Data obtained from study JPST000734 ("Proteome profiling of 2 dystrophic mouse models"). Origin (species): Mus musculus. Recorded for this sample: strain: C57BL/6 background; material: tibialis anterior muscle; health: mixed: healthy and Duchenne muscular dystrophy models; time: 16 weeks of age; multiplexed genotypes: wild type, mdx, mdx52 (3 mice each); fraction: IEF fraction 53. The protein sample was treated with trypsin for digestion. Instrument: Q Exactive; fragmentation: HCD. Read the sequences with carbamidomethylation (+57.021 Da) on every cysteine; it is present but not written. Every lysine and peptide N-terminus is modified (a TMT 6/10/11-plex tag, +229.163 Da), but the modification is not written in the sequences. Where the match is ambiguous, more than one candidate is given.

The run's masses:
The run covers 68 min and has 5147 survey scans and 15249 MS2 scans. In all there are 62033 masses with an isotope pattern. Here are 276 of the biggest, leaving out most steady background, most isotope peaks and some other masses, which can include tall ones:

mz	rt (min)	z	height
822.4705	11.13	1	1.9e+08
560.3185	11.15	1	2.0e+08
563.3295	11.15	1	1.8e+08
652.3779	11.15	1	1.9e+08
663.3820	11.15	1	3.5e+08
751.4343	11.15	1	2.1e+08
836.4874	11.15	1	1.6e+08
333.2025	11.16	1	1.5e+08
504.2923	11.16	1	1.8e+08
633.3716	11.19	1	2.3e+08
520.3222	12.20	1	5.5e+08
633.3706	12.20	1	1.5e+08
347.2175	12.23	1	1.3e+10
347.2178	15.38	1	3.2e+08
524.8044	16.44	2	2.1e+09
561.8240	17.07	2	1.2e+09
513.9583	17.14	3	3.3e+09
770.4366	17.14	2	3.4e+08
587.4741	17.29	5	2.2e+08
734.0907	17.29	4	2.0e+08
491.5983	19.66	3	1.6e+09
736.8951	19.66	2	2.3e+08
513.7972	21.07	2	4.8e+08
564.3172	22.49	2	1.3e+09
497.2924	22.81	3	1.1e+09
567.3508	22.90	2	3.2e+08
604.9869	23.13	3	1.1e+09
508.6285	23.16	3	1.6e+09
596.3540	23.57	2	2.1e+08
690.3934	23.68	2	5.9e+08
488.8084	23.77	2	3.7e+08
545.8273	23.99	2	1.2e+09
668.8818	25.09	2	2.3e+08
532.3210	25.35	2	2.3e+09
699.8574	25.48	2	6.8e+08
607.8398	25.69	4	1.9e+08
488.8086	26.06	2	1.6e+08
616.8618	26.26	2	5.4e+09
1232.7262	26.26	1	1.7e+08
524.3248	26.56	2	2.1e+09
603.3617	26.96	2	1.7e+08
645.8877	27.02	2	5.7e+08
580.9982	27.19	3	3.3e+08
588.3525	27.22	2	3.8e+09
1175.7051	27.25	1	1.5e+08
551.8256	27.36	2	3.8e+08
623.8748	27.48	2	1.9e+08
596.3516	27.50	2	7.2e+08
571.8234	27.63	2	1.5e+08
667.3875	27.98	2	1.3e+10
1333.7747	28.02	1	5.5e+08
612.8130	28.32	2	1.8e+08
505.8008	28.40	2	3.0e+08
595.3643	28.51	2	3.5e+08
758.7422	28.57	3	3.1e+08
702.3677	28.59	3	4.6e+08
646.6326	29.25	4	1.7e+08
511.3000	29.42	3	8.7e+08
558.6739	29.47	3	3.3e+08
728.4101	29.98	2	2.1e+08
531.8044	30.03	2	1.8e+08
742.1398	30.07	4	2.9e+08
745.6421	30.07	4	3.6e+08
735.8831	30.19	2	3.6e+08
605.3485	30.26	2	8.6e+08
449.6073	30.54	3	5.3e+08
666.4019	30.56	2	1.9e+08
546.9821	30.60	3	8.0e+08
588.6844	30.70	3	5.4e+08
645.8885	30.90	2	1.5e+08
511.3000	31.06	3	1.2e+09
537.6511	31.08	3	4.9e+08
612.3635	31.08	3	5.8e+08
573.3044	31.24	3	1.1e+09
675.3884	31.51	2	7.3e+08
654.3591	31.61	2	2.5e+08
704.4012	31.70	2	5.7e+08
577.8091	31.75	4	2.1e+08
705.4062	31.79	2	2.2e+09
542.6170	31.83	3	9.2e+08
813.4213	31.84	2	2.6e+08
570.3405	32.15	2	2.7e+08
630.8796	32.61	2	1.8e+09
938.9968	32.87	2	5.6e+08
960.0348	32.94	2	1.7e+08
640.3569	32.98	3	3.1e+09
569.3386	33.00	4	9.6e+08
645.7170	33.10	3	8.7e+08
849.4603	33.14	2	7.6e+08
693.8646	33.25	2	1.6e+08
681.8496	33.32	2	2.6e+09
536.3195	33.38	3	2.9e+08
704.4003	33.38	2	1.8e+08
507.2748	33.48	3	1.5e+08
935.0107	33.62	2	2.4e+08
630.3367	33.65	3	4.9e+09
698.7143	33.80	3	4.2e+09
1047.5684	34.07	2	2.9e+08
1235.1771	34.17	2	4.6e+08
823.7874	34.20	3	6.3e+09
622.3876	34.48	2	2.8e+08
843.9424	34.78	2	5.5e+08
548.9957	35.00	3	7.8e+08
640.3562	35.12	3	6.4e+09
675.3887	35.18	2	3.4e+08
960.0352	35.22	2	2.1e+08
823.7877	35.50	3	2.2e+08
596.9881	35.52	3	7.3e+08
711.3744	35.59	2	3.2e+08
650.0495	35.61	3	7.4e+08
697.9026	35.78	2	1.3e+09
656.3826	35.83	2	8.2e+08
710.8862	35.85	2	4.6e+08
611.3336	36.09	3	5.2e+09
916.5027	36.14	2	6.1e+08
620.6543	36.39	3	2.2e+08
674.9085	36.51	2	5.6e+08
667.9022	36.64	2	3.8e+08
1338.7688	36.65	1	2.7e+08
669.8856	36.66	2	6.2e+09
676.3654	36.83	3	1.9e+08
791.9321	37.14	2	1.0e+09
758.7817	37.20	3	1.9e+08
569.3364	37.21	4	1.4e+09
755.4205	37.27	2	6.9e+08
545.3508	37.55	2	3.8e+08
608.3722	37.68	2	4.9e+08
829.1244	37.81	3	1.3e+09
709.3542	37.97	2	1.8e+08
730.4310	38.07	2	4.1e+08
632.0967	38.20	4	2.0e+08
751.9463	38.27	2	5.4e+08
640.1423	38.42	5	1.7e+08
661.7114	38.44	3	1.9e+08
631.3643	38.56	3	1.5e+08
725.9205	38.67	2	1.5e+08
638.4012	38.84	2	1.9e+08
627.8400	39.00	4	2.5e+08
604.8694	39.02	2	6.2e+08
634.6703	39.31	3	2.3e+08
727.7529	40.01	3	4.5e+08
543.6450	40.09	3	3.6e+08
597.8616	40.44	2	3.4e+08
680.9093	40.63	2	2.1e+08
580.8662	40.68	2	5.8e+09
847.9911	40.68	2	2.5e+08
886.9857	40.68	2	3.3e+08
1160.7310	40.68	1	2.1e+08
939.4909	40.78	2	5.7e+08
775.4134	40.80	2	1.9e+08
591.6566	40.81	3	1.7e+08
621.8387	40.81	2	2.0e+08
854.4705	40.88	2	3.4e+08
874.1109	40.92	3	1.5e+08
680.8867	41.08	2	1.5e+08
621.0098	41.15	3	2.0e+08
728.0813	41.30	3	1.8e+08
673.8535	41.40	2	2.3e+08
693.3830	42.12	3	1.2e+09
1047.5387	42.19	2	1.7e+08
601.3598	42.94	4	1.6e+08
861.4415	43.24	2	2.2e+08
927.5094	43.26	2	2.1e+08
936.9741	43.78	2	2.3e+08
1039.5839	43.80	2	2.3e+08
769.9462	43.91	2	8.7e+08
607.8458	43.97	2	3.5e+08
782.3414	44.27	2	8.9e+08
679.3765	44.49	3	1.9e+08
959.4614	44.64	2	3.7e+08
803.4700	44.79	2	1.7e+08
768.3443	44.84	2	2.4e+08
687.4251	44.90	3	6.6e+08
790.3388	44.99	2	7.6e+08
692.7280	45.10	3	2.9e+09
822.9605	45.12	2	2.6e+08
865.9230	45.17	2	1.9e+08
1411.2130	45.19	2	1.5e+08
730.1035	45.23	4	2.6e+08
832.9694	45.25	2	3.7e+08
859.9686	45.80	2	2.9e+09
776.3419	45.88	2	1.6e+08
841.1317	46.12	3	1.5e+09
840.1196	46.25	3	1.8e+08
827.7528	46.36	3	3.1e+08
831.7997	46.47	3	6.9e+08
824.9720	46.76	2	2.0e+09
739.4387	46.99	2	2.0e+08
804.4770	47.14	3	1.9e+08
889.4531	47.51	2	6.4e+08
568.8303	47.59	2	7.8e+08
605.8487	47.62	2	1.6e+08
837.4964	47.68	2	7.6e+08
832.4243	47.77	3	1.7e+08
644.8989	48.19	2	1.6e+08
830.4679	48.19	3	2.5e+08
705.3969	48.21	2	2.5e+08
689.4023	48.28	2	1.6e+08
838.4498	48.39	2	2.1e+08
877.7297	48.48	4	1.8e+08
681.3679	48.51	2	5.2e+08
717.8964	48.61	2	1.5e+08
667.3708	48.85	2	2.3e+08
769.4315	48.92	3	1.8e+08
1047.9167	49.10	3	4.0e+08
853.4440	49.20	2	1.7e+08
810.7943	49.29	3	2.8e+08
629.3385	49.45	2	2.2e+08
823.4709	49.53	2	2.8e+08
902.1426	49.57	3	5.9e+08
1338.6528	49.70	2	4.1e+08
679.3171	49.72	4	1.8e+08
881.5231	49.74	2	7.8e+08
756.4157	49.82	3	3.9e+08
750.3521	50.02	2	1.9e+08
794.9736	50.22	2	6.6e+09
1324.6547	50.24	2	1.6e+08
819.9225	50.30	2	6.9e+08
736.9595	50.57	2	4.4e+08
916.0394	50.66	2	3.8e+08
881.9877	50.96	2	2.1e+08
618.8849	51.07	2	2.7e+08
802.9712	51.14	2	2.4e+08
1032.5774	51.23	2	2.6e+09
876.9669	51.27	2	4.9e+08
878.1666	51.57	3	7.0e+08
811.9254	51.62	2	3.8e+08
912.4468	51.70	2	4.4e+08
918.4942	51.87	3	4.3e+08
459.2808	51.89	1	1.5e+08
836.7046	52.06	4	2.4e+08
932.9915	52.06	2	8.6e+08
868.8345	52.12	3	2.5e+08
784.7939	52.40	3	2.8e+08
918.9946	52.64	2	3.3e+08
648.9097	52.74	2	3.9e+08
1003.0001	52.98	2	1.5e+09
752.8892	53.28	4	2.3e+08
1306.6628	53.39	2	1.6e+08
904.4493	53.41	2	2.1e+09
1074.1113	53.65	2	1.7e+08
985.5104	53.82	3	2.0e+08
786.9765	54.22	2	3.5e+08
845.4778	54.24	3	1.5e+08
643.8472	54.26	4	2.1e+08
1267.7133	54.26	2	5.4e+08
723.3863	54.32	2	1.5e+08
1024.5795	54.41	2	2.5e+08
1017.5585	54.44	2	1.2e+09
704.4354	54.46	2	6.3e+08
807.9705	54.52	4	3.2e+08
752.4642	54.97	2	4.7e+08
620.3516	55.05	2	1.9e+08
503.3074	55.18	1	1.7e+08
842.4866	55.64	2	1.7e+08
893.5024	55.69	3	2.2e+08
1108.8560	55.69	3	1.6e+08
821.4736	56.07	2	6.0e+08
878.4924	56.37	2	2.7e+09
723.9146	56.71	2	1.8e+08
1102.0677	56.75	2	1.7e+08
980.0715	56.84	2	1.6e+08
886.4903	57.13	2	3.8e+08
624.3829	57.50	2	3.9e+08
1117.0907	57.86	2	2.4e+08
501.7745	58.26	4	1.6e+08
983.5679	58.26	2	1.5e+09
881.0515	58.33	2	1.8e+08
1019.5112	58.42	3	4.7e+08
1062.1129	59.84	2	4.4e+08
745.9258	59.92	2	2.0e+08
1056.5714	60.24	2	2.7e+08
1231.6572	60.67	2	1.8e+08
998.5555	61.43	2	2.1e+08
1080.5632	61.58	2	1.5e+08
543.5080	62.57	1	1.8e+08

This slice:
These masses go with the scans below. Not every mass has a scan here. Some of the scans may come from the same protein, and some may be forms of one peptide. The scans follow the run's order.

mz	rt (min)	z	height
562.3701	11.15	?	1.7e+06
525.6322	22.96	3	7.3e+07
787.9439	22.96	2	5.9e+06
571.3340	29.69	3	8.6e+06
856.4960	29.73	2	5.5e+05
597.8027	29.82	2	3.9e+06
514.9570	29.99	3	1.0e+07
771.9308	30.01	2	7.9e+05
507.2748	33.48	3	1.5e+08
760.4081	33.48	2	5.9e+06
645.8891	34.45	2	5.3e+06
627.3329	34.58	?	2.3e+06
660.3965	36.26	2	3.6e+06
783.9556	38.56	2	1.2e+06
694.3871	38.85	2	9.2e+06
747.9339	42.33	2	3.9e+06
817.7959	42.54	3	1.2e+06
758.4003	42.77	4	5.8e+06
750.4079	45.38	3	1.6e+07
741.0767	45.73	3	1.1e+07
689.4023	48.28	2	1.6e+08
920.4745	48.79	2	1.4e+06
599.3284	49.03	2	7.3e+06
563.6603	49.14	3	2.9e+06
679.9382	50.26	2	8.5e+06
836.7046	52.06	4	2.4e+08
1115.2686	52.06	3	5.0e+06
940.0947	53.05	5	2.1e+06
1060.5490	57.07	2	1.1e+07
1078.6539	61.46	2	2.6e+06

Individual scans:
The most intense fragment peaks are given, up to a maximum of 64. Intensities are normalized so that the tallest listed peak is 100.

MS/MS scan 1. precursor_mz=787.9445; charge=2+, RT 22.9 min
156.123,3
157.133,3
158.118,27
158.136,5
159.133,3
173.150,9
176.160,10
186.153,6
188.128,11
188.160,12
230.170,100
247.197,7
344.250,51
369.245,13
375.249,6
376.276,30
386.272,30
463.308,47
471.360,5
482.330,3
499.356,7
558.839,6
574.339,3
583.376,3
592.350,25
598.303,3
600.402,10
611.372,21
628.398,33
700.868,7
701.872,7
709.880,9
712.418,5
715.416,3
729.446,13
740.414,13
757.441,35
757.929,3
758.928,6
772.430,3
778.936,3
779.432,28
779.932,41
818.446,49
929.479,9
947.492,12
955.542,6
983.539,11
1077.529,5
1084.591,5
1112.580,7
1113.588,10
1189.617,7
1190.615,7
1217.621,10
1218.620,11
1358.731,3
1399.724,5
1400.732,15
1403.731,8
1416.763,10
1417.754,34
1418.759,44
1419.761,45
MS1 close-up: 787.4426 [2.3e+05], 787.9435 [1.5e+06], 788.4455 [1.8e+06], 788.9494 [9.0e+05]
Peak assignments:
- 376.276: y1
- 463.308: y2
- 592.350: y3
- 818.446: y5
- 947.492: y6
- 1189.617: y8
- 386.272: b1
- 499.356: b2
- 628.398: b3
- 757.441: b4
- 983.539: b6
- 1112.580: b7
- 574.339: y3-18
- 929.479: y6-18
- 482.330: b2-17
- 611.372: b3-17
- 740.414: b4-17
- 471.360: a2
- 600.402: a3
- 729.446: a4
- 955.542: a6
- 1084.591: a7
- 778.936: precursor-18(2+)
- 779.432: precursor-17(2+)
- 230.170: whole tag
- 779.932: precursor-17(2+) M+1
- 1190.615: y8 M+1
Peptide matches:
  RLEEPEESK (confidence 99%)

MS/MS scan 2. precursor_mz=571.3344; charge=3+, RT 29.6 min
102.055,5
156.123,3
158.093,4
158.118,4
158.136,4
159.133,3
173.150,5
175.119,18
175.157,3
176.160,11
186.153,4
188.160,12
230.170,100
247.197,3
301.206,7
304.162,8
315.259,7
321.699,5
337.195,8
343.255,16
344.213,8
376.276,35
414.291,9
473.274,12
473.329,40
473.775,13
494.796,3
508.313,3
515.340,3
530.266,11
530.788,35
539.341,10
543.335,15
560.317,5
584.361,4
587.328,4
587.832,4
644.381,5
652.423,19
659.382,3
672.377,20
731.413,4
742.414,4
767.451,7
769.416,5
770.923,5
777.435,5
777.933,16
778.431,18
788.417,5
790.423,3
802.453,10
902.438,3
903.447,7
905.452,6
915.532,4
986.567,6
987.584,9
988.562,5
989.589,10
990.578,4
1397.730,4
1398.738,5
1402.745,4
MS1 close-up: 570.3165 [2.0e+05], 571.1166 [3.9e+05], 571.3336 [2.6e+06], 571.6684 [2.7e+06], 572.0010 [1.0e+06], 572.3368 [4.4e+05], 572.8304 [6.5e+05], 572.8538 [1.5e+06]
Peak assignments:
- 376.276: y1
- 539.341: y2
- 652.423: y3
- 767.451: y4
- 344.213: b1
- 473.274: b4(2+)
- 530.788: b5(2+)
- 587.328: b6(2+)
- 102.055: immonium E
- 230.170: whole tag
- 473.775: b4(2+) M+1
- 587.832: b6(2+) M+1
Peptide matches:
  NEKDDLYK (confidence 99%)

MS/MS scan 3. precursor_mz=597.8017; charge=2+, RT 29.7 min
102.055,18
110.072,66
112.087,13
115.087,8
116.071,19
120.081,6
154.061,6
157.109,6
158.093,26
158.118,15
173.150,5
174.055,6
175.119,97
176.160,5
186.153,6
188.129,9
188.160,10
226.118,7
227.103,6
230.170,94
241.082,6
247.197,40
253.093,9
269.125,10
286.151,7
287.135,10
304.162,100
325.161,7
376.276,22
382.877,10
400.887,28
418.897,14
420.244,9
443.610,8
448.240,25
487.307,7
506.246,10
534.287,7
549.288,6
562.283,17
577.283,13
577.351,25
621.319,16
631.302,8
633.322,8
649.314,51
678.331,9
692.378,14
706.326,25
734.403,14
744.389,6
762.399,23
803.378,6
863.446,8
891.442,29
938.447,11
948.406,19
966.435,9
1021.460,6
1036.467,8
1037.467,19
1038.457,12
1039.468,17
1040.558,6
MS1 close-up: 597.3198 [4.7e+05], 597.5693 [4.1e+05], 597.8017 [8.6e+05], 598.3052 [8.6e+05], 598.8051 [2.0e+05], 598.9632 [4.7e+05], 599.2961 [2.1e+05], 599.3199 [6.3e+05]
Peak assignments:
- 175.119: y1
- 304.162: y2
- 633.322: y5
- 448.240: b1
- 562.283: b2
- 649.314: b3
- 762.399: b4
- 891.442: b5
- 157.109: y1-18
- 158.093: y1-17
- 286.151: y2-18
- 287.135: y2-17
- 631.302: b3-18
- 744.389: b4-18
- 420.244: a1
- 534.287: a2
- 621.319: a3
- 734.403: a4
- 863.446: a5
- 102.055: immonium E
- 112.087: immonium R-17
- 230.170: whole tag
Peptide matches:
  W(diox)NSIEER (confidence 90%)

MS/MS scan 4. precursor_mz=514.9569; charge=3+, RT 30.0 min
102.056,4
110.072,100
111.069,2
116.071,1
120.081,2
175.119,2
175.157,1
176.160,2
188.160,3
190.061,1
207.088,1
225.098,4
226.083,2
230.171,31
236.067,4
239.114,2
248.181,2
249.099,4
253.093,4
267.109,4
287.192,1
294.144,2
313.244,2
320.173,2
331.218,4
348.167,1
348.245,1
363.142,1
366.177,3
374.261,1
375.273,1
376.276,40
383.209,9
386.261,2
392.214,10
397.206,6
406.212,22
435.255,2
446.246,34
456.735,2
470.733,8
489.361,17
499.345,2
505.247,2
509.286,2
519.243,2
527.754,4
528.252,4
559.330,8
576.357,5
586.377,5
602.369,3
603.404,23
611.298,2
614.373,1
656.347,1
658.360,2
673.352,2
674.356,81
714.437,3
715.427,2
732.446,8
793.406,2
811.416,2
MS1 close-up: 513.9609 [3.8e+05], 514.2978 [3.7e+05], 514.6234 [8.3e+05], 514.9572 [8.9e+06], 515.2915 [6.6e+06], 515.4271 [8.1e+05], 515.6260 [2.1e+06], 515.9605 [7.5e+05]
Peak assignments:
- 376.276: y1
- 489.361: y2
- 603.404: y3
- 732.446: y4
- 435.255: y5(2+)
- 331.218: b1
- 446.246: b2
- 559.330: b3
- 674.356: b4
- 811.416: b5
- 406.212: b5(2+)
- 470.733: b6(2+)
- 527.754: b7(2+)
- 586.377: y3-17
- 714.437: y4-18
- 656.347: b4-18
- 793.406: b5-18
- 397.206: b5-18(2+)
- 519.243: b7-17(2+)
- 509.286: precursor-17(3+)
- 225.098: internal-N(deam)H-28
- 239.114: internal-HE-28
- 249.099: internal-HE-18
- 253.093: internal-N(deam)H
- 267.109: internal-HE
- 366.177: internal-LN(deam)H
- 102.056: immonium E
- 110.072: immonium H
- 230.171: whole tag
- 528.252: b7(2+) M+1
Peptide matches:
  TDLN(deam)HENLK (confidence 99%)

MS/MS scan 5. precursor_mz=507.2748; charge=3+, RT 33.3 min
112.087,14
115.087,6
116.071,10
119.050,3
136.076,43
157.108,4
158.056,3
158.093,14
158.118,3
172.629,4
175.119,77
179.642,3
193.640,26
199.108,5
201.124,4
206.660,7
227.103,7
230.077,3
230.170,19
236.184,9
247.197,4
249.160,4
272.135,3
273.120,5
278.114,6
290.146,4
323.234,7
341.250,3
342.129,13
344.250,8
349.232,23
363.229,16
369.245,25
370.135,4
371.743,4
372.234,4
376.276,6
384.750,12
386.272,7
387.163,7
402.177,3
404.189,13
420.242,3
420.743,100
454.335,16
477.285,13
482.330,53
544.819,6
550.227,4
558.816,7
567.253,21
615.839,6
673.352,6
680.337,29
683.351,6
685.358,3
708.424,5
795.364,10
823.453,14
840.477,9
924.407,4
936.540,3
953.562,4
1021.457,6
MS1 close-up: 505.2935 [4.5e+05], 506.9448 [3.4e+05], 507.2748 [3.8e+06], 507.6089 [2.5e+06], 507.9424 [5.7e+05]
Peak assignments:
- 175.119: y1
- 290.146: y2
- 404.189: y3
- 567.253: y4
- 680.337: y5
- 795.364: y6
- 924.407: y7
- 1021.457: y8
- 386.272: b1
- 193.640: b1(2+)
- 363.229: b4(2+)
- 840.477: b5
- 420.743: b5(2+)
- 953.562: b6
- 477.285: b6(2+)
- 558.816: b7(2+)
- 615.839: b8(2+)
- 673.352: b9(2+)
- 157.108: y1-18
- 158.093: y1-17
- 272.135: y2-18
- 273.120: y2-17
- 387.163: y3-17
- 550.227: y4-17
- 482.330: b2-17
- 708.424: b4-17
- 823.453: b5-17
- 936.540: b6-17
- 199.108: internal-PE-28
- 227.103: internal-PE
- 230.077: internal-ND
- 278.114: internal-YN
- 342.129: internal-PED
- 112.087: immonium R-17
- 136.076: immonium Y
- 230.170: whole tag
Peptide matches:
  RLPEDLYNDR (confidence 99%)

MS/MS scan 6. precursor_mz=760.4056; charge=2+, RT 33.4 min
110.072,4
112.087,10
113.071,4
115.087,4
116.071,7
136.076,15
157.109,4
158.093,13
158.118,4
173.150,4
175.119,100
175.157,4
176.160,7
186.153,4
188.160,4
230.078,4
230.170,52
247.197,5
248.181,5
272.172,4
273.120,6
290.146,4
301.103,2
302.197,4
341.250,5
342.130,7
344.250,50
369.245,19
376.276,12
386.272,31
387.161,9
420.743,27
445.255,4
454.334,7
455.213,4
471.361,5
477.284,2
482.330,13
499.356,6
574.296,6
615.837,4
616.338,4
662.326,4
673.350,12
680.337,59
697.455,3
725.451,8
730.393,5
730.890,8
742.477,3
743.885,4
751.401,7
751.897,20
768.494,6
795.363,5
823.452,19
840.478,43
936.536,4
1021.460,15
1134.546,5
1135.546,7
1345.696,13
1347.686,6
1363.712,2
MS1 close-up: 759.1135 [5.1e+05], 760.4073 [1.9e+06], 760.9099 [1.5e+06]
The same neutral mass as scan 5, in a different charge state and at about the same time. Recurring here: scan 5's b6(2+), b8(2+), b9(2+), y1, y2, y5, y6 and y8.
Peak assignments:
- 175.119: y1
- 290.146: y2
- 680.337: y5
- 795.363: y6
- 1021.460: y8
- 1134.546: y9
- 386.272: b1
- 499.356: b2
- 725.451: b4
- 840.478: b5
- 420.743: b5(2+)
- 477.284: b6(2+)
- 615.837: b8(2+)
- 1345.696: b9
- 673.350: b9(2+)
- 157.109: y1-18
- 158.093: y1-17
- 273.120: y2-17
- 387.161: y3-17
- 662.326: y5-18
- 482.330: b2-17
- 823.452: b5-17
- 936.536: b6-17
- 471.361: a2
- 697.455: a4
- 751.401: precursor-18(2+)
- 751.897: precursor-17(2+)
- 230.078: internal-ND
- 342.130: internal-PED
- 455.213: internal-LPED
- 112.087: immonium R-17
- 136.076: immonium Y
- 230.170: whole tag
- 616.338: b8(2+) M+1
- 1135.546: y9 M+1
Peptide matches:
  RLPEDLYNDR (confidence 99%)

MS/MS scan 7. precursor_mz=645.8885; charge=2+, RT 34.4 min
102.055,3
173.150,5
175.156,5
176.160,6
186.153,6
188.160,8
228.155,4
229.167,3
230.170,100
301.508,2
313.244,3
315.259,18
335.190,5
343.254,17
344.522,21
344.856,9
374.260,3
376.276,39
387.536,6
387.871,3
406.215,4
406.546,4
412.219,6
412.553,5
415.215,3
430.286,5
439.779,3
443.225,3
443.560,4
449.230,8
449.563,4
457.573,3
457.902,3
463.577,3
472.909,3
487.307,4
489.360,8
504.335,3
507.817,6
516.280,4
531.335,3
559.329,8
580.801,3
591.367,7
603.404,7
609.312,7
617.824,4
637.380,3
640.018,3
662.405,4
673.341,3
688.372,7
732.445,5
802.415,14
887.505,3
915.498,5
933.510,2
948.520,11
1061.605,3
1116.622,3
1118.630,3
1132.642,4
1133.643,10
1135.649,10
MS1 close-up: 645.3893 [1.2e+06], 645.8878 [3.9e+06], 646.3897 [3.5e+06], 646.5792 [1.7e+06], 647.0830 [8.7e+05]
Peak assignments:
- 376.276: y1
- 489.360: y2
- 603.404: y3
- 732.445: y4
- 948.520: y6
- 343.254: b1
- 430.286: b2
- 559.329: b3
- 688.372: b4
- 802.415: b5
- 915.498: b6
- 315.259: a1
- 531.335: a3
- 887.505: a6
- 637.380: precursor-17(2+)
- 102.055: immonium E
- 230.170: whole tag
Peptide matches:
  ISEENIK (confidence 50%)
  LSEENIK (confidence 50%)
Mass alone cannot separate the I and L versions.

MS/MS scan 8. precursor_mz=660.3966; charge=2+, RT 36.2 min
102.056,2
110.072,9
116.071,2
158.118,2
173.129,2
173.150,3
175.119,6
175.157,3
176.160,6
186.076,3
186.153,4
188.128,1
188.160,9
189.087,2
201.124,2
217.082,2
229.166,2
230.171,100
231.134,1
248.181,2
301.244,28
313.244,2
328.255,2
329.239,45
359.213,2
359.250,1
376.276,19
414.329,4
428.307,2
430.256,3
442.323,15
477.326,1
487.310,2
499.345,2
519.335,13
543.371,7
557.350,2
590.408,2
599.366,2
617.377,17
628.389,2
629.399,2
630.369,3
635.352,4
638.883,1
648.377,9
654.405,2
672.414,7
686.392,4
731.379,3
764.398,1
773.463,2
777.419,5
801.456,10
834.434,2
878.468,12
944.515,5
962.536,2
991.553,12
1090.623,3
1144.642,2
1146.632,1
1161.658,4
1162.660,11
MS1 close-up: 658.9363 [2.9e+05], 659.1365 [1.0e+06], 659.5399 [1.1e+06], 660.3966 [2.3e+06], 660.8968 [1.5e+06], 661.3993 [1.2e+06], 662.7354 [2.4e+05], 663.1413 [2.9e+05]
Peak assignments:
- 376.276: y1
- 519.335: y2
- 648.377: y3
- 777.419: y4
- 878.468: y5
- 991.553: y6
- 329.239: b1
- 442.323: b2
- 543.371: b3
- 672.414: b4
- 801.456: b5
- 944.515: b6
- 359.250: y1-17
- 630.369: y3-18
- 654.405: b4-18
- 301.244: a1
- 414.329: a2
- 773.463: a5
- 102.056: immonium E
- 230.171: whole tag
Peptide matches:
  VITEEE(me)K (confidence 45%)
  VLTEEE(me)K (confidence 45%)
Mass alone cannot separate the I and L versions.

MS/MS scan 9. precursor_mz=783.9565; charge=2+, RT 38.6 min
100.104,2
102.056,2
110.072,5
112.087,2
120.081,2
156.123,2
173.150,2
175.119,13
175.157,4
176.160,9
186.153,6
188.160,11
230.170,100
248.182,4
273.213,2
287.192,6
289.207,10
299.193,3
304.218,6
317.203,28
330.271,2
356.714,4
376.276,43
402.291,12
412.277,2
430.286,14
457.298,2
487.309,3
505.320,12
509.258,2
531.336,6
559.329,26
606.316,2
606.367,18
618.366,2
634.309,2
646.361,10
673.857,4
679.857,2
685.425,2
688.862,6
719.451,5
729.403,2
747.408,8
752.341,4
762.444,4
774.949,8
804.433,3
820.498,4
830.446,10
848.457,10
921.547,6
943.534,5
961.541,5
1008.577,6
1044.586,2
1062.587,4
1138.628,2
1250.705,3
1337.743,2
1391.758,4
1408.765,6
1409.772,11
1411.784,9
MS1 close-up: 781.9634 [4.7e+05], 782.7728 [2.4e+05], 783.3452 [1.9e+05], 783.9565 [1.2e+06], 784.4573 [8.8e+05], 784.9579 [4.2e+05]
Peak assignments:
- 376.276: y1
- 505.320: y2
- 606.367: y3
- 719.451: y4
- 820.498: y5
- 921.547: y6
- 1008.577: y7
- 1250.705: y9
- 317.203: b1
- 430.286: b2
- 559.329: b3
- 646.361: b4
- 747.408: b5
- 848.457: b6
- 961.541: b7
- 1062.587: b8
- 487.309: y2-18
- 412.277: b2-18
- 729.403: b5-18
- 830.446: b6-18
- 943.534: b7-18
- 1044.586: b8-18
- 289.207: a1
- 402.291: a2
- 531.336: a3
- 618.366: a4
- 774.949: precursor-18(2+)
- 102.056: immonium E
- 230.170: whole tag
Peptide matches:
  SLESTTLTEK (confidence 99%)

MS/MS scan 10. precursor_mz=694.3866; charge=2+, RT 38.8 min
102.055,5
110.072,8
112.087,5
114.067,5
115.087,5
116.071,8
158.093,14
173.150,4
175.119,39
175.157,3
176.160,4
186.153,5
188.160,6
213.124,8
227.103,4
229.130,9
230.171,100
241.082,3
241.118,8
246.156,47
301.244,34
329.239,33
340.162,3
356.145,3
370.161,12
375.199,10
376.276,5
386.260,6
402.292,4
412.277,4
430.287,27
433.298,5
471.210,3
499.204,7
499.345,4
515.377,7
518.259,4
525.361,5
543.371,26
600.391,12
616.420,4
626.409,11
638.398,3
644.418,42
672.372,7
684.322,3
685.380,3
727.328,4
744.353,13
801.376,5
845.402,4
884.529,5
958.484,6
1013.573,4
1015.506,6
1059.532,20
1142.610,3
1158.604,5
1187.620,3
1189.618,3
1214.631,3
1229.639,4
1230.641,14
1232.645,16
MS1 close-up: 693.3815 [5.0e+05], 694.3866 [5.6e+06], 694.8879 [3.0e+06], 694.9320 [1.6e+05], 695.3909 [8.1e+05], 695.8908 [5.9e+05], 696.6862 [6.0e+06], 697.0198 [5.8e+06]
Peak assignments:
- 175.119: y1
- 246.156: y2
- 375.199: y3
- 744.353: y6
- 845.402: y7
- 958.484: y8
- 1059.532: y9
- 329.239: b1
- 430.287: b2
- 543.371: b3
- 644.418: b4
- 884.529: b6
- 1013.573: b7
- 1142.610: b8
- 158.093: y1-17
- 229.130: y2-17
- 727.328: y6-17
- 412.277: b2-18
- 525.361: b3-18
- 626.409: b4-18
- 301.244: a1
- 402.292: a2
- 515.377: a3
- 616.420: a4
- 685.380: precursor-18(2+)
- 213.124: internal-PE(me)-28
- 241.118: internal-PE(me)
- 370.161: internal-PE(me)E
- 471.210: internal-TPE(me)E
- 499.204: internal-PE(me)EE
- 102.055: immonium E
- 112.087: immonium R-17
- 230.171: whole tag
Peptide matches:
  VTLTPE(me)EEAR (confidence 55%)
  VTLTPEE(me)EAR (confidence 30%)
The site of the modification is ambiguous.

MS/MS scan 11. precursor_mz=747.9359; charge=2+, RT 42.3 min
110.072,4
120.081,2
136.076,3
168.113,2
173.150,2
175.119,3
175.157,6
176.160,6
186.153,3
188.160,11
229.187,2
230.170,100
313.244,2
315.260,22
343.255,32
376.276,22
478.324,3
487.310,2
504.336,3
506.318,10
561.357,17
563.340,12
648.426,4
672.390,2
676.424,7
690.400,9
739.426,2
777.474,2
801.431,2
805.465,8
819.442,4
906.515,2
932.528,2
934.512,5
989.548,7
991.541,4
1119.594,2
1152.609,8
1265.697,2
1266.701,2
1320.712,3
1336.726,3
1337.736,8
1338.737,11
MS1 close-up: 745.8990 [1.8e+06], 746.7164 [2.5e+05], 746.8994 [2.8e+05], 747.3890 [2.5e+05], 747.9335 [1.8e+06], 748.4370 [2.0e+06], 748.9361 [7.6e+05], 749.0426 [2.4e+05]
Peak assignments:
- 376.276: y1
- 504.336: y2
- 561.357: y3
- 690.400: y4
- 819.442: y5
- 932.528: y6
- 989.548: y7
- 1152.609: y8
- 343.255: b1
- 506.318: b2
- 563.340: b3
- 676.424: b4
- 805.465: b5
- 934.512: b6
- 1119.594: b8
- 487.310: y2-17
- 672.390: y4-18
- 801.431: y5-18
- 315.260: a1
- 478.324: a2
- 648.426: a4
- 777.474: a5
- 906.515: a6
- 739.426: precursor-17(2+)
- 136.076: immonium Y
- 230.170: whole tag
Peptide matches:
  LYGLEEGQK (confidence 99%)

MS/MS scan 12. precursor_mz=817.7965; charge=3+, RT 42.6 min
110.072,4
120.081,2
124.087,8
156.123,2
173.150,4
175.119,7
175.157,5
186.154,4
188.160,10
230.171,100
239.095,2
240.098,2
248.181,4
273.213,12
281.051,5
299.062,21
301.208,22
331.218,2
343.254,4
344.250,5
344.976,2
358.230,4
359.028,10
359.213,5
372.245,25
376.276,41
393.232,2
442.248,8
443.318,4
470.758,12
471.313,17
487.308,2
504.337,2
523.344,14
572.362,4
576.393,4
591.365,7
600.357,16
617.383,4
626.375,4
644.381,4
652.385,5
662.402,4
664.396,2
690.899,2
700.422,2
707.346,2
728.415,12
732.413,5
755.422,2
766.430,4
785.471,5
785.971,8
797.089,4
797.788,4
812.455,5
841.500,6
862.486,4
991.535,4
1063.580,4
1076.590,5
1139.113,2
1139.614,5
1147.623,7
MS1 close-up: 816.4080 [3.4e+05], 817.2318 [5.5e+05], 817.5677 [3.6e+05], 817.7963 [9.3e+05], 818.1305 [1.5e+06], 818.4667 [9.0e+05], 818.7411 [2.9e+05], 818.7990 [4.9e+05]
Peak assignments:
- 376.276: y1
- 523.344: y2
- 652.385: y3
- 766.430: y4
- 626.375: y6(2+)
- 690.899: y7(2+)
- 755.422: y8(2+)
- 862.486: y10(2+)
- 301.208: b1
- 372.245: b2
- 471.313: b3
- 600.357: b4
- 728.415: b5
- 841.500: b6
- 273.213: a1
- 344.250: a2
- 443.318: a3
- 572.362: a4
- 700.422: a5
- 120.081: immonium F
- 230.171: whole tag
Peptide matches:
  AAVEQLTEEQKNEFK (confidence 99%)

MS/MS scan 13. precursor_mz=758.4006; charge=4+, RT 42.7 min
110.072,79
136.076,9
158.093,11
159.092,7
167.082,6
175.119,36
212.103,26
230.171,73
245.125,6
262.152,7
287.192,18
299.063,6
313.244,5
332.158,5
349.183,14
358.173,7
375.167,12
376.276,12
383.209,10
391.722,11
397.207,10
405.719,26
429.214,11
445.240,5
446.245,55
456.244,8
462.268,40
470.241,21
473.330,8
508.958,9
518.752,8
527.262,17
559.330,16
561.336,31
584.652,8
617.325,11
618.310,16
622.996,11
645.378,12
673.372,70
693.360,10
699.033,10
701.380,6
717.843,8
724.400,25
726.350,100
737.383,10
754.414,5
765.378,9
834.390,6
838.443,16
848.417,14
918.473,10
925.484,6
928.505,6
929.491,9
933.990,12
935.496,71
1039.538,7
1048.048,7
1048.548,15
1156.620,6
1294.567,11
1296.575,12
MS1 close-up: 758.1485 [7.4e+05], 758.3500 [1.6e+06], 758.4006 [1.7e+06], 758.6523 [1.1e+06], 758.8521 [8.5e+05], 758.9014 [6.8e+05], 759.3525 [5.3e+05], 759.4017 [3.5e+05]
Peak assignments:
- 175.119: y1
- 262.152: y2
- 349.183: y3
- 462.268: y4
- 561.336: y5
- 724.400: y6
- 838.443: y7
- 935.496: y8
- 446.245: b2
- 559.330: b3
- 673.372: b4
- 405.719: b5(2+)
- 470.241: b6(2+)
- 527.262: b7(2+)
- 1048.548: b15(2+)
- 158.093: y1-17
- 245.125: y2-17
- 332.158: y3-17
- 445.240: y4-17
- 918.473: y8-17
- 397.207: b5-17(2+)
- 518.752: b7-17(2+)
- 925.484: b13-18(2+)
- 1039.538: b15-18(2+)
- 645.378: a4
- 212.103: internal-PN
- 375.167: internal-PNY
- 110.072: immonium H
- 136.076: immonium Y
- 230.171: whole tag
Peptide matches:
  TDLNHENLKGGDDLDPNYVLSSR (confidence 90%)

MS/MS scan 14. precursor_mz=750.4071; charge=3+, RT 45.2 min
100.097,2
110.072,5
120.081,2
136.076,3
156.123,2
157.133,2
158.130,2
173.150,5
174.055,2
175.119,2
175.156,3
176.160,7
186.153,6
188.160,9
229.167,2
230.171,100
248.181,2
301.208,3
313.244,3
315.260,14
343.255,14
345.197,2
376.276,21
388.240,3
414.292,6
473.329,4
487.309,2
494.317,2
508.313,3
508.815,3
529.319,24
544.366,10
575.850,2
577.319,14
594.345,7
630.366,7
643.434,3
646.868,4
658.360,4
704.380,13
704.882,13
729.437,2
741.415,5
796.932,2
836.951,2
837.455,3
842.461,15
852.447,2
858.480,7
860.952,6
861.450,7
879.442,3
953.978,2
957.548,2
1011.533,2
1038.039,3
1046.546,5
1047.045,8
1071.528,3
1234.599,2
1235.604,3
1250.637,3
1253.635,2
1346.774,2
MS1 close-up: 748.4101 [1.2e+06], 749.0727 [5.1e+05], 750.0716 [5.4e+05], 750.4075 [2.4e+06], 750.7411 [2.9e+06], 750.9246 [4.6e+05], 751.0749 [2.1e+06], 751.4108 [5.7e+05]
Peak assignments:
- 376.276: y1
- 594.345: y2
- 741.415: y3
- 842.461: y4
- 1071.528: y6
- 1234.599: y7
- 860.952: y9(2+)
- 953.978: y11(2+)
- 343.255: b1
- 414.292: b2
- 529.319: b3
- 658.360: b4
- 508.313: b5(2+)
- 646.868: b7(2+)
- 704.380: b8(2+)
- 577.319: y2-17
- 315.260: a1
- 630.366: a4
- 120.081: immonium F
- 136.076: immonium Y
- 230.171: whole tag
- 508.815: b5(2+) M+1
- 704.882: b8(2+) M+1
- 861.450: y9(2+) M+1
- 1235.604: y7 M+1
Peptide matches:
  IADEKYNDTFW(diox)K (confidence 90%)

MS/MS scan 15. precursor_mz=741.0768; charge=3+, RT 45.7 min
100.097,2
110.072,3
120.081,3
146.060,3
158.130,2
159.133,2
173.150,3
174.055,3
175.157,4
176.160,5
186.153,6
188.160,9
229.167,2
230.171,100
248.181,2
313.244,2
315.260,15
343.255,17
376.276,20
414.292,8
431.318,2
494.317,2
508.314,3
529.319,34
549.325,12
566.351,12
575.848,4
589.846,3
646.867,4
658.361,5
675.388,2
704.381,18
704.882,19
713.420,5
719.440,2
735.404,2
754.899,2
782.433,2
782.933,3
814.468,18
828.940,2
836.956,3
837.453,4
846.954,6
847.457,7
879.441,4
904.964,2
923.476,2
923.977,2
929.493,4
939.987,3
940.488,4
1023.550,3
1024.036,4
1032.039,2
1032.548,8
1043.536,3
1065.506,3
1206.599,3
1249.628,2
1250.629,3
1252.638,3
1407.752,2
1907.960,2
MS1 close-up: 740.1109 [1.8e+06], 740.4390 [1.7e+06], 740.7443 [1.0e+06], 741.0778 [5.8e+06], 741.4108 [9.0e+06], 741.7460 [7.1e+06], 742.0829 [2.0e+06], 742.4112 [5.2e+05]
Compared with scan 14, this peptide measures about 27.99 Da lighter. Recurring here: scan 14's b1, b2, b3, b4, b5(2+), b7(2+), b8(2+) and y1. Moved by the same mass: that scan's y2 to 566.351, y3 to 713.420, y4 to 814.468, y6 to 1043.536, y7 to 1206.599.
Peak assignments:
- 376.276: y1
- 566.351: y2
- 713.420: y3
- 814.468: y4
- 929.493: y5
- 1043.536: y6
- 1206.599: y7
- 782.433: y8(2+)
- 846.954: y9(2+)
- 939.987: y11(2+)
- 343.255: b1
- 414.292: b2
- 529.319: b3
- 658.361: b4
- 508.314: b5(2+)
- 589.846: b6(2+)
- 646.867: b7(2+)
- 1407.752: b8
- 704.381: b8(2+)
- 754.899: b9(2+)
- 923.476: b11(2+)
- 549.325: y2-17
- 315.260: a1
- 735.404: precursor-17(3+)
- 120.081: immonium F
- 230.171: whole tag
- 704.882: b8(2+) M+1
- 782.933: y8(2+) M+1
- 847.457: y9(2+) M+1
- 923.977: b11(2+) M+1
- 940.488: y11(2+) M+1
Peptide matches:
  IADEKYNDTFW(kyn)K (confidence 90%)

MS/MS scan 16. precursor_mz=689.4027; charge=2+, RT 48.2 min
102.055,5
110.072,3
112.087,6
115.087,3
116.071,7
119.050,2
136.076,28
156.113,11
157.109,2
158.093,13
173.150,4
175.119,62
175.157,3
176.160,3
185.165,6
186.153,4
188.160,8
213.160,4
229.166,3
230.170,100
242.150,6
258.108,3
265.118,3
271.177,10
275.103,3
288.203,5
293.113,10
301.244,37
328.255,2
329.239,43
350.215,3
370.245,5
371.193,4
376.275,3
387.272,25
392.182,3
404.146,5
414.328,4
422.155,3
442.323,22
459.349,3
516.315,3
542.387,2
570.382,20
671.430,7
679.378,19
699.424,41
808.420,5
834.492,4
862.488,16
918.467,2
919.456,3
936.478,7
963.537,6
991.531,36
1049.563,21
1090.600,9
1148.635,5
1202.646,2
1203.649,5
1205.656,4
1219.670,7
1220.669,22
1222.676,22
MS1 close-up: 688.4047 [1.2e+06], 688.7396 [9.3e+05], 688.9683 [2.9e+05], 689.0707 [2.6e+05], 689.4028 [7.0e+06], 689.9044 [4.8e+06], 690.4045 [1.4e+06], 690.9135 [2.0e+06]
Peak assignments:
- 175.119: y1
- 288.203: y2
- 387.272: y3
- 516.315: y4
- 679.378: y5
- 808.420: y6
- 936.478: y7
- 1049.563: y8
- 329.239: b1
- 442.323: b2
- 570.382: b3
- 699.424: b4
- 862.488: b5
- 991.531: b6
- 1090.600: b7
- 157.109: y1-18
- 158.093: y1-17
- 271.177: y2-17
- 370.245: y3-17
- 918.467: y7-18
- 919.456: y7-17
- 301.244: a1
- 414.328: a2
- 542.387: a3
- 671.430: a4
- 834.492: a5
- 963.537: a6
- 185.165: internal-VL-28
- 213.160: internal-VL
- 242.150: internal-LQ
- 258.108: internal-QE
- 265.118: internal-EY-28
- 275.103: internal-EY-18
- 293.113: internal-EY
- 371.193: internal-LQE
- 392.182: internal-YEV
- 404.146: internal-EYE-18
- 422.155: internal-EYE
- 102.055: immonium E
- 112.087: immonium R-17
- 136.076: immonium Y
- 230.170: whole tag
Peptide matches:
  VLQEYEVLR (confidence 99%)

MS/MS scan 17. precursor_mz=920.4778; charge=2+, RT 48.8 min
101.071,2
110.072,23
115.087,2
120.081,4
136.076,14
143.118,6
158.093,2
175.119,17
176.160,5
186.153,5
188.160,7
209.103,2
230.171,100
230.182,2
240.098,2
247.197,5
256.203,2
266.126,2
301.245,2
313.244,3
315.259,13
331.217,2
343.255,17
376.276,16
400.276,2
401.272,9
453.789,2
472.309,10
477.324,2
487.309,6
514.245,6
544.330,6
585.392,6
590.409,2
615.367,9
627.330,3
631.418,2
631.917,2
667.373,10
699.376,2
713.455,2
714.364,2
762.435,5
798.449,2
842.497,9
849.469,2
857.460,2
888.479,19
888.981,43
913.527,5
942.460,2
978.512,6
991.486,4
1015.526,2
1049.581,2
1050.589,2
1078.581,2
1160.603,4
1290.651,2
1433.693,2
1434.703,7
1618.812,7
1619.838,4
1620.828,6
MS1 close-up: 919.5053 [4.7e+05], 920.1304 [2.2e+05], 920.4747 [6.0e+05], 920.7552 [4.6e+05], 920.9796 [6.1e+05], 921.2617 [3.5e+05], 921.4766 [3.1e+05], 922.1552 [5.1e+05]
Peak assignments:
- 175.119: y1
- 991.486: y8
- 343.255: b1
- 400.276: b2
- 487.309: b3
- 544.330: b4
- 615.367: b5
- 762.435: b6
- 849.469: b7
- 978.512: b8
- 158.093: y1-17
- 699.376: y6-64
- 798.449: y7-64
- 315.259: a1
- 888.479: precursor-64(2+)
- 101.071: immonium Q
- 120.081: immonium F
- 230.171: whole tag
Peptide matches:
  LGSGAFSEVM(ox)LAQER (confidence 99%)

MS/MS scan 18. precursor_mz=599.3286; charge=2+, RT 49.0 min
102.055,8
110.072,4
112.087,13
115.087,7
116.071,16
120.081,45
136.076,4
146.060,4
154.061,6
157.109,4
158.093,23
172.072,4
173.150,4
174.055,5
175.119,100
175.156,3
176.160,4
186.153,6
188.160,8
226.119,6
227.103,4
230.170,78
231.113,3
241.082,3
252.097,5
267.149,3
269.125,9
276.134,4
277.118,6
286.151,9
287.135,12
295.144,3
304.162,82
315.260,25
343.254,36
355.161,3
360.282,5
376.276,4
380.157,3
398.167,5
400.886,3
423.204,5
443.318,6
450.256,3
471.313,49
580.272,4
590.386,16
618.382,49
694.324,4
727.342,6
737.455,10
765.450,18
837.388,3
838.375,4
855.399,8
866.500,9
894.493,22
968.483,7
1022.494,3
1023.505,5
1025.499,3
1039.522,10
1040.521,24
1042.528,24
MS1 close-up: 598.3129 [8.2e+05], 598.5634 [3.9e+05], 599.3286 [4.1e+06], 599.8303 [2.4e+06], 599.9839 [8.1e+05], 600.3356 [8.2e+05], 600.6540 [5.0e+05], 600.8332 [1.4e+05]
Peak assignments:
- 175.119: y1
- 304.162: y2
- 580.272: y4
- 727.342: y5
- 855.399: y6
- 343.254: b1
- 471.313: b2
- 618.382: b3
- 765.450: b4
- 894.493: b5
- 157.109: y1-18
- 158.093: y1-17
- 286.151: y2-18
- 287.135: y2-17
- 837.388: y6-18
- 838.375: y6-17
- 315.260: a1
- 443.318: a2
- 590.386: a3
- 737.455: a4
- 866.500: a5
- 267.149: internal-FF-28
- 276.134: internal-QF
- 277.118: internal-FE
- 295.144: internal-FF
- 423.204: internal-QFF
- 102.055: immonium E
- 112.087: immonium R-17
- 120.081: immonium F
- 230.170: whole tag
Peptide matches:
  LQFFEER (confidence 99%)

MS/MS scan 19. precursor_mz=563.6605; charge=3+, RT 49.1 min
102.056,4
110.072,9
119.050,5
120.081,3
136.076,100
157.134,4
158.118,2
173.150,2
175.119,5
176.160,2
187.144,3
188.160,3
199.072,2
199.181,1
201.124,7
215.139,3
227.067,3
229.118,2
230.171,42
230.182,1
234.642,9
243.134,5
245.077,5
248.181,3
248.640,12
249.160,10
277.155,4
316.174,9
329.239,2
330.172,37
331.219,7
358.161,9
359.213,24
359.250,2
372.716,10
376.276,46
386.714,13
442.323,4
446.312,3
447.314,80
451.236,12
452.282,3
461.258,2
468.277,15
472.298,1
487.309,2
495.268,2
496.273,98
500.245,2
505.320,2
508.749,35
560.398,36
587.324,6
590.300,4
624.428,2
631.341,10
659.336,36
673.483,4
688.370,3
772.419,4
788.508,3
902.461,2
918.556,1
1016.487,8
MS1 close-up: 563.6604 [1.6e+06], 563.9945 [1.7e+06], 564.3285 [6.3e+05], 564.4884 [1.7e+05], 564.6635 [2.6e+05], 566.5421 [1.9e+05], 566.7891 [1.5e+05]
Peak assignments:
- 376.276: y1
- 447.314: y2
- 560.398: y3
- 673.483: y4
- 788.508: y5
- 359.213: b1
- 496.273: b2
- 248.640: b2(2+)
- 659.336: b3
- 330.172: b3(2+)
- 772.419: b4
- 386.714: b4(2+)
- 451.236: b5(2+)
- 1016.487: b6
- 508.749: b6(2+)
- 359.250: y1-17
- 331.219: a1
- 468.277: a2
- 631.341: a3
- 201.124: internal-DI-28
- 215.139: internal-LE-28
- 227.067: internal-ED-18
- 229.118: internal-DI
- 243.134: internal-LE
- 245.077: internal-ED
- 249.160: internal-YL-28
- 277.155: internal-YL
- 358.161: internal-LED
- 102.056: immonium E
- 110.072: immonium H
- 136.076: immonium Y
- 230.171: whole tag
Peptide matches:
  EHYLEDILAK (confidence 99%)

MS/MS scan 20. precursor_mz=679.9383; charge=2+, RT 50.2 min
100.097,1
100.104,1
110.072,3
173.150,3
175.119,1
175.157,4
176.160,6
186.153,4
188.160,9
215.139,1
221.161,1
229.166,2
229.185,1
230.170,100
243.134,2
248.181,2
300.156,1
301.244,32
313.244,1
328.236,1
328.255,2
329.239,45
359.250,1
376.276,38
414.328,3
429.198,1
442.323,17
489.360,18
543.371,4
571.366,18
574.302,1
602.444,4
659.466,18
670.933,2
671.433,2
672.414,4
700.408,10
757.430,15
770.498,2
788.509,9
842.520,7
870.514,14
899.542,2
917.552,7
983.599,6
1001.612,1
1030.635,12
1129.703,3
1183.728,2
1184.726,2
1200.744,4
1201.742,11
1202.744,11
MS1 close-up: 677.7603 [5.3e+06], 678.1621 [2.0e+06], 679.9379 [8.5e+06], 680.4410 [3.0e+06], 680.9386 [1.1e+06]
Peak assignments:
- 376.276: y1
- 489.360: y2
- 602.444: y3
- 659.466: y4
- 788.509: y5
- 917.552: y6
- 1030.635: y7
- 329.239: b1
- 442.323: b2
- 571.366: b3
- 700.408: b4
- 757.430: b5
- 870.514: b6
- 983.599: b7
- 359.250: y1-17
- 770.498: y5-18
- 899.542: y6-18
- 301.244: a1
- 414.328: a2
- 543.371: a3
- 672.414: a4
- 842.520: a6
- 670.933: precursor-18(2+)
- 215.139: internal-LE-28
- 243.134: internal-LE
- 300.156: internal-EGL
- 429.198: internal-LEEG
- 230.170: whole tag
- 671.433: precursor-18(2+) M+1
Peptide matches:
  VLEEGLLK (confidence 99%)

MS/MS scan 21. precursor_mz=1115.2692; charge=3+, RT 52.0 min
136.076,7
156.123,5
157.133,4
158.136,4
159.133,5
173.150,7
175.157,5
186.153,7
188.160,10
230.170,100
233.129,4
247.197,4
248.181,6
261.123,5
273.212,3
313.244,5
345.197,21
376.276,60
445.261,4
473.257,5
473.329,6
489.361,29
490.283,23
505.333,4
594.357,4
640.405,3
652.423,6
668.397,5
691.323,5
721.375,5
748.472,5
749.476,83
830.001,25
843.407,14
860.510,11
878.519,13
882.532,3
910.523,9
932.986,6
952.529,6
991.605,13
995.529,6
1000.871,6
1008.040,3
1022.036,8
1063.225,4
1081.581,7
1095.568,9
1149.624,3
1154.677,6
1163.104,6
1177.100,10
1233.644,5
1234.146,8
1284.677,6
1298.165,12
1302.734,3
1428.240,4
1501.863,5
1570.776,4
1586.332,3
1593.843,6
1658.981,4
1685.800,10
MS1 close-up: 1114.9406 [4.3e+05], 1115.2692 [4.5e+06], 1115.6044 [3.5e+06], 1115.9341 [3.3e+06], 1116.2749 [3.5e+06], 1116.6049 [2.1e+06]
Peak assignments:
- 376.276: y1
- 489.361: y2
- 652.423: y3
- 749.476: y4
- 878.519: y5
- 991.605: y6
- 1154.677: y7
- 1658.981: y9
- 830.001: y9(2+)
- 345.197: b1
- 473.257: b2
- 691.323: b3
- 1149.624: b5
- 721.375: b7(2+)
- 1570.776: b8
- 1685.800: b9
- 843.407: b9(2+)
- 1022.036: b10(2+)
- 1095.568: b11(2+)
- 1177.100: b12(2+)
- 1233.644: b13(2+)
- 1298.165: b14(2+)
- 860.510: y5-18
- 1008.040: y12-17(2+)
- 445.261: a2
- 233.129: internal-PY-28
- 261.123: internal-PY
- 505.333: internal-KF
- 668.397: internal-KFY
- 136.076: immonium Y
- 230.170: whole tag
- 1234.146: b13(2+) M+1
Peptide matches:
  DQW(diox)TKYEEDKFYLEPYLK (confidence 90%)

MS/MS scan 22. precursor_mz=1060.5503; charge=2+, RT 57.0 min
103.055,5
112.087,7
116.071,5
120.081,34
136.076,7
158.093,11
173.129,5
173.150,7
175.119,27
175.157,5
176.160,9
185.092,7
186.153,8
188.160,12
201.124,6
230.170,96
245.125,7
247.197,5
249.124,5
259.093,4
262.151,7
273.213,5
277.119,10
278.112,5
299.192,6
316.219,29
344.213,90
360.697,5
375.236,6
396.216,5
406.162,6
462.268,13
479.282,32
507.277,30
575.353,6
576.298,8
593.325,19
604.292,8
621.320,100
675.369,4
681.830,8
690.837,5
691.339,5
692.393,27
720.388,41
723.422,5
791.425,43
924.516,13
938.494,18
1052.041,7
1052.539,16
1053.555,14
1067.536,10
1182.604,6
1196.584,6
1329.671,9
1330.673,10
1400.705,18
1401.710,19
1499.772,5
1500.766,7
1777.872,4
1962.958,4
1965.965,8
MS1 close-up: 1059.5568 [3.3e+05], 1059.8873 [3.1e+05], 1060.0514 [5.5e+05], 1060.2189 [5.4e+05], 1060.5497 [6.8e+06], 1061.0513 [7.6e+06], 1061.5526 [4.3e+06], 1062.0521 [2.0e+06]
Peak assignments:
- 175.119: y1
- 262.151: y2
- 375.236: y3
- 462.268: y4
- 575.353: y5
- 924.516: y8
- 1053.555: y9
- 1182.604: y10
- 1329.671: y11
- 1400.705: y12
- 1499.772: y13
- 344.213: b1
- 507.277: b2
- 621.320: b3
- 720.388: b4
- 791.425: b5
- 938.494: b6
- 1067.536: b7
- 1196.584: b8
- 158.093: y1-17
- 245.125: y2-17
- 604.292: b3-17
- 316.219: a1
- 479.282: a2
- 593.325: a3
- 692.393: a4
- 1052.041: precursor-17(2+)
- 173.129: internal-LS-28
- 201.124: internal-LS
- 249.124: internal-TF
- 259.093: internal-EE
- 277.119: internal-FE
- 278.112: internal-YN
- 406.162: internal-FEE
- 112.087: immonium R-17
- 120.081: immonium F
- 136.076: immonium Y
- 230.170: whole tag
- 1052.539: precursor-17(2+) M+1
- 1330.673: y11 M+1
- 1401.710: y12 M+1
- 1500.766: y13 M+1
Peptide matches:
  NYNVAFEETTFLSLSR (confidence 99%)

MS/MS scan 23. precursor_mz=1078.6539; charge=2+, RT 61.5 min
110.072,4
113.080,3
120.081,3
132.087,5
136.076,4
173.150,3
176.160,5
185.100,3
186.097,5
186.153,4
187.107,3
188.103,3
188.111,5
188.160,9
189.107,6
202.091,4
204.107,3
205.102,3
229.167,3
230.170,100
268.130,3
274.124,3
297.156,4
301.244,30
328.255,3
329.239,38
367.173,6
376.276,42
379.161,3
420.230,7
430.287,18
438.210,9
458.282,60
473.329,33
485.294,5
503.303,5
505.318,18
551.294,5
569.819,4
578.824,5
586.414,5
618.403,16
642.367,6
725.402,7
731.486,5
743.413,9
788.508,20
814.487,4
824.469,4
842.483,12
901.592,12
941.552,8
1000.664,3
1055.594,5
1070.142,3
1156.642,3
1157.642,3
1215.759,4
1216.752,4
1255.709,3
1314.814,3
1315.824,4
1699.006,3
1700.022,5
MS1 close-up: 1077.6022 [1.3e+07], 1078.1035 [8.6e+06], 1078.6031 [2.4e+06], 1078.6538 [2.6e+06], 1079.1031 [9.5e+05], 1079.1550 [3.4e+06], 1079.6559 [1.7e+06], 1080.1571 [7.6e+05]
Peak assignments:
- 376.276: y1
- 505.318: y2
- 618.403: y3
- 731.486: y4
- 788.508: y5
- 901.592: y6
- 1000.664: y7
- 1215.759: y9
- 1314.814: y10
- 329.239: b1
- 458.282: b2
- 642.367: b4
- 743.413: b5
- 842.483: b6
- 941.552: b7
- 1055.594: b8
- 1156.642: b9
- 1255.709: b10
- 725.402: b5-18
- 824.469: b6-18
- 301.244: a1
- 430.287: a2
- 814.487: a6
- 1070.142: precursor-17(2+)
- 230.170: whole tag
- 1157.642: b9 M+1
- 1216.752: y9 M+1
- 1315.824: y10 M+1
Peptide matches:
  VEPSTVVNTVLGLLEK (confidence 99%)

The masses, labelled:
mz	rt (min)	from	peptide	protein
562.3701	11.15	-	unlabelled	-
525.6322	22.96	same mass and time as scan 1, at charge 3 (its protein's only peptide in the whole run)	RLEEPEESK	Eif3j1 (or a close relative) (rests on one peptide)
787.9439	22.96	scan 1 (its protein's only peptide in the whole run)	RLEEPEESK	Eif3j1 (or a close relative) (rests on one peptide)
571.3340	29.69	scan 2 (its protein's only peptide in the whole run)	NEKDDLYK	Tgoln1 (or a close relative) (rests on one peptide)
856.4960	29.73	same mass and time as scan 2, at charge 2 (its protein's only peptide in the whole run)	NEKDDLYK	Tgoln1 (or a close relative) (rests on one peptide)
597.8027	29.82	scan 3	W(diox)NSIEER	Stub1
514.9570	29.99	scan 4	TDLN(deam)HENLK	Ckm
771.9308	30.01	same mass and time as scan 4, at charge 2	TDLN(deam)HENLK	Ckm
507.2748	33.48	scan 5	RLPEDLYNDR	Uqcrb
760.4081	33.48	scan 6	RLPEDLYNDR	Uqcrb
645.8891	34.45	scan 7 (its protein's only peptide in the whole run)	ISEENIK (I or L uncertain)	Ap2m1 (rests on one peptide)
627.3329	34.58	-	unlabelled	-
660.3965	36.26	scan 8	VITEEE(me)K (I or L uncertain)	Rpl13 (or a close relative)
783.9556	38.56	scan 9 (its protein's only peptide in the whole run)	SLESTTLTEK	Csrp2 (rests on one peptide)
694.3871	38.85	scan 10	VTLTPE(me)EEAR (site uncertain)	Ldha
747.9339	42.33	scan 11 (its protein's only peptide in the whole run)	LYGLEEGQK	Ccdc141 (rests on one peptide)
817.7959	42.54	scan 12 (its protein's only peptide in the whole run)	AAVEQLTEEQKNEFK	Tnnc1 (rests on one peptide)
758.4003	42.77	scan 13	TDLNHENLKGGDDLDPNYVLSSR	Ckm
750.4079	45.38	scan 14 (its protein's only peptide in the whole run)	IADEKYNDTFW(diox)K	Hsp90b1 (rests on one peptide)
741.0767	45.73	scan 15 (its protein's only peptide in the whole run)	IADEKYNDTFW(kyn)K	Hsp90b1 (rests on one peptide)
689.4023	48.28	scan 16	VLQEYEVLR	Speg
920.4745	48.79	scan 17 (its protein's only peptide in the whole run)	LGSGAFSEVM(ox)LAQER	Pnck (rests on one peptide)
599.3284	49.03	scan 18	LQFFEER	Speg
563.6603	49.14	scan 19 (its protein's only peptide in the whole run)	EHYLEDILAK	Dhx30 (rests on one peptide)
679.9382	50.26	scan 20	VLEEGLLK	Mybbp1a
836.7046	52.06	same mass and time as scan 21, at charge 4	DQW(diox)TKYEEDKFYLEPYLK	Uqcrb
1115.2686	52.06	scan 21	DQW(diox)TKYEEDKFYLEPYLK	Uqcrb
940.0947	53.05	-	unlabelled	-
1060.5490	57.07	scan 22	NYNVAFEETTFLSLSR	Speg
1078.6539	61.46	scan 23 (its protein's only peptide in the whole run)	VEPSTVVNTVLGLLEK	Carns1 (rests on one peptide)

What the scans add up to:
- Scans 4 and 13: 2 peptides of Creatine kinase M-type (Ckm, P07310). These scans cover residues 108-130 of its 381 residues.
- Scans 5, 6 and 21: 2 peptides of Cytochrome b-c1 complex subunit 7 (Uqcrb, Q9D855). These scans cover residues 50-59 and 79-96 of its 111 residues.
- Scans 16, 18 and 22: 3 peptides of Striated muscle-specific serine/threonine-protein kinase (Speg, Q62407). These scans cover residues 408-414, 1816-1831 and 3002-3010 of its 3262 residues.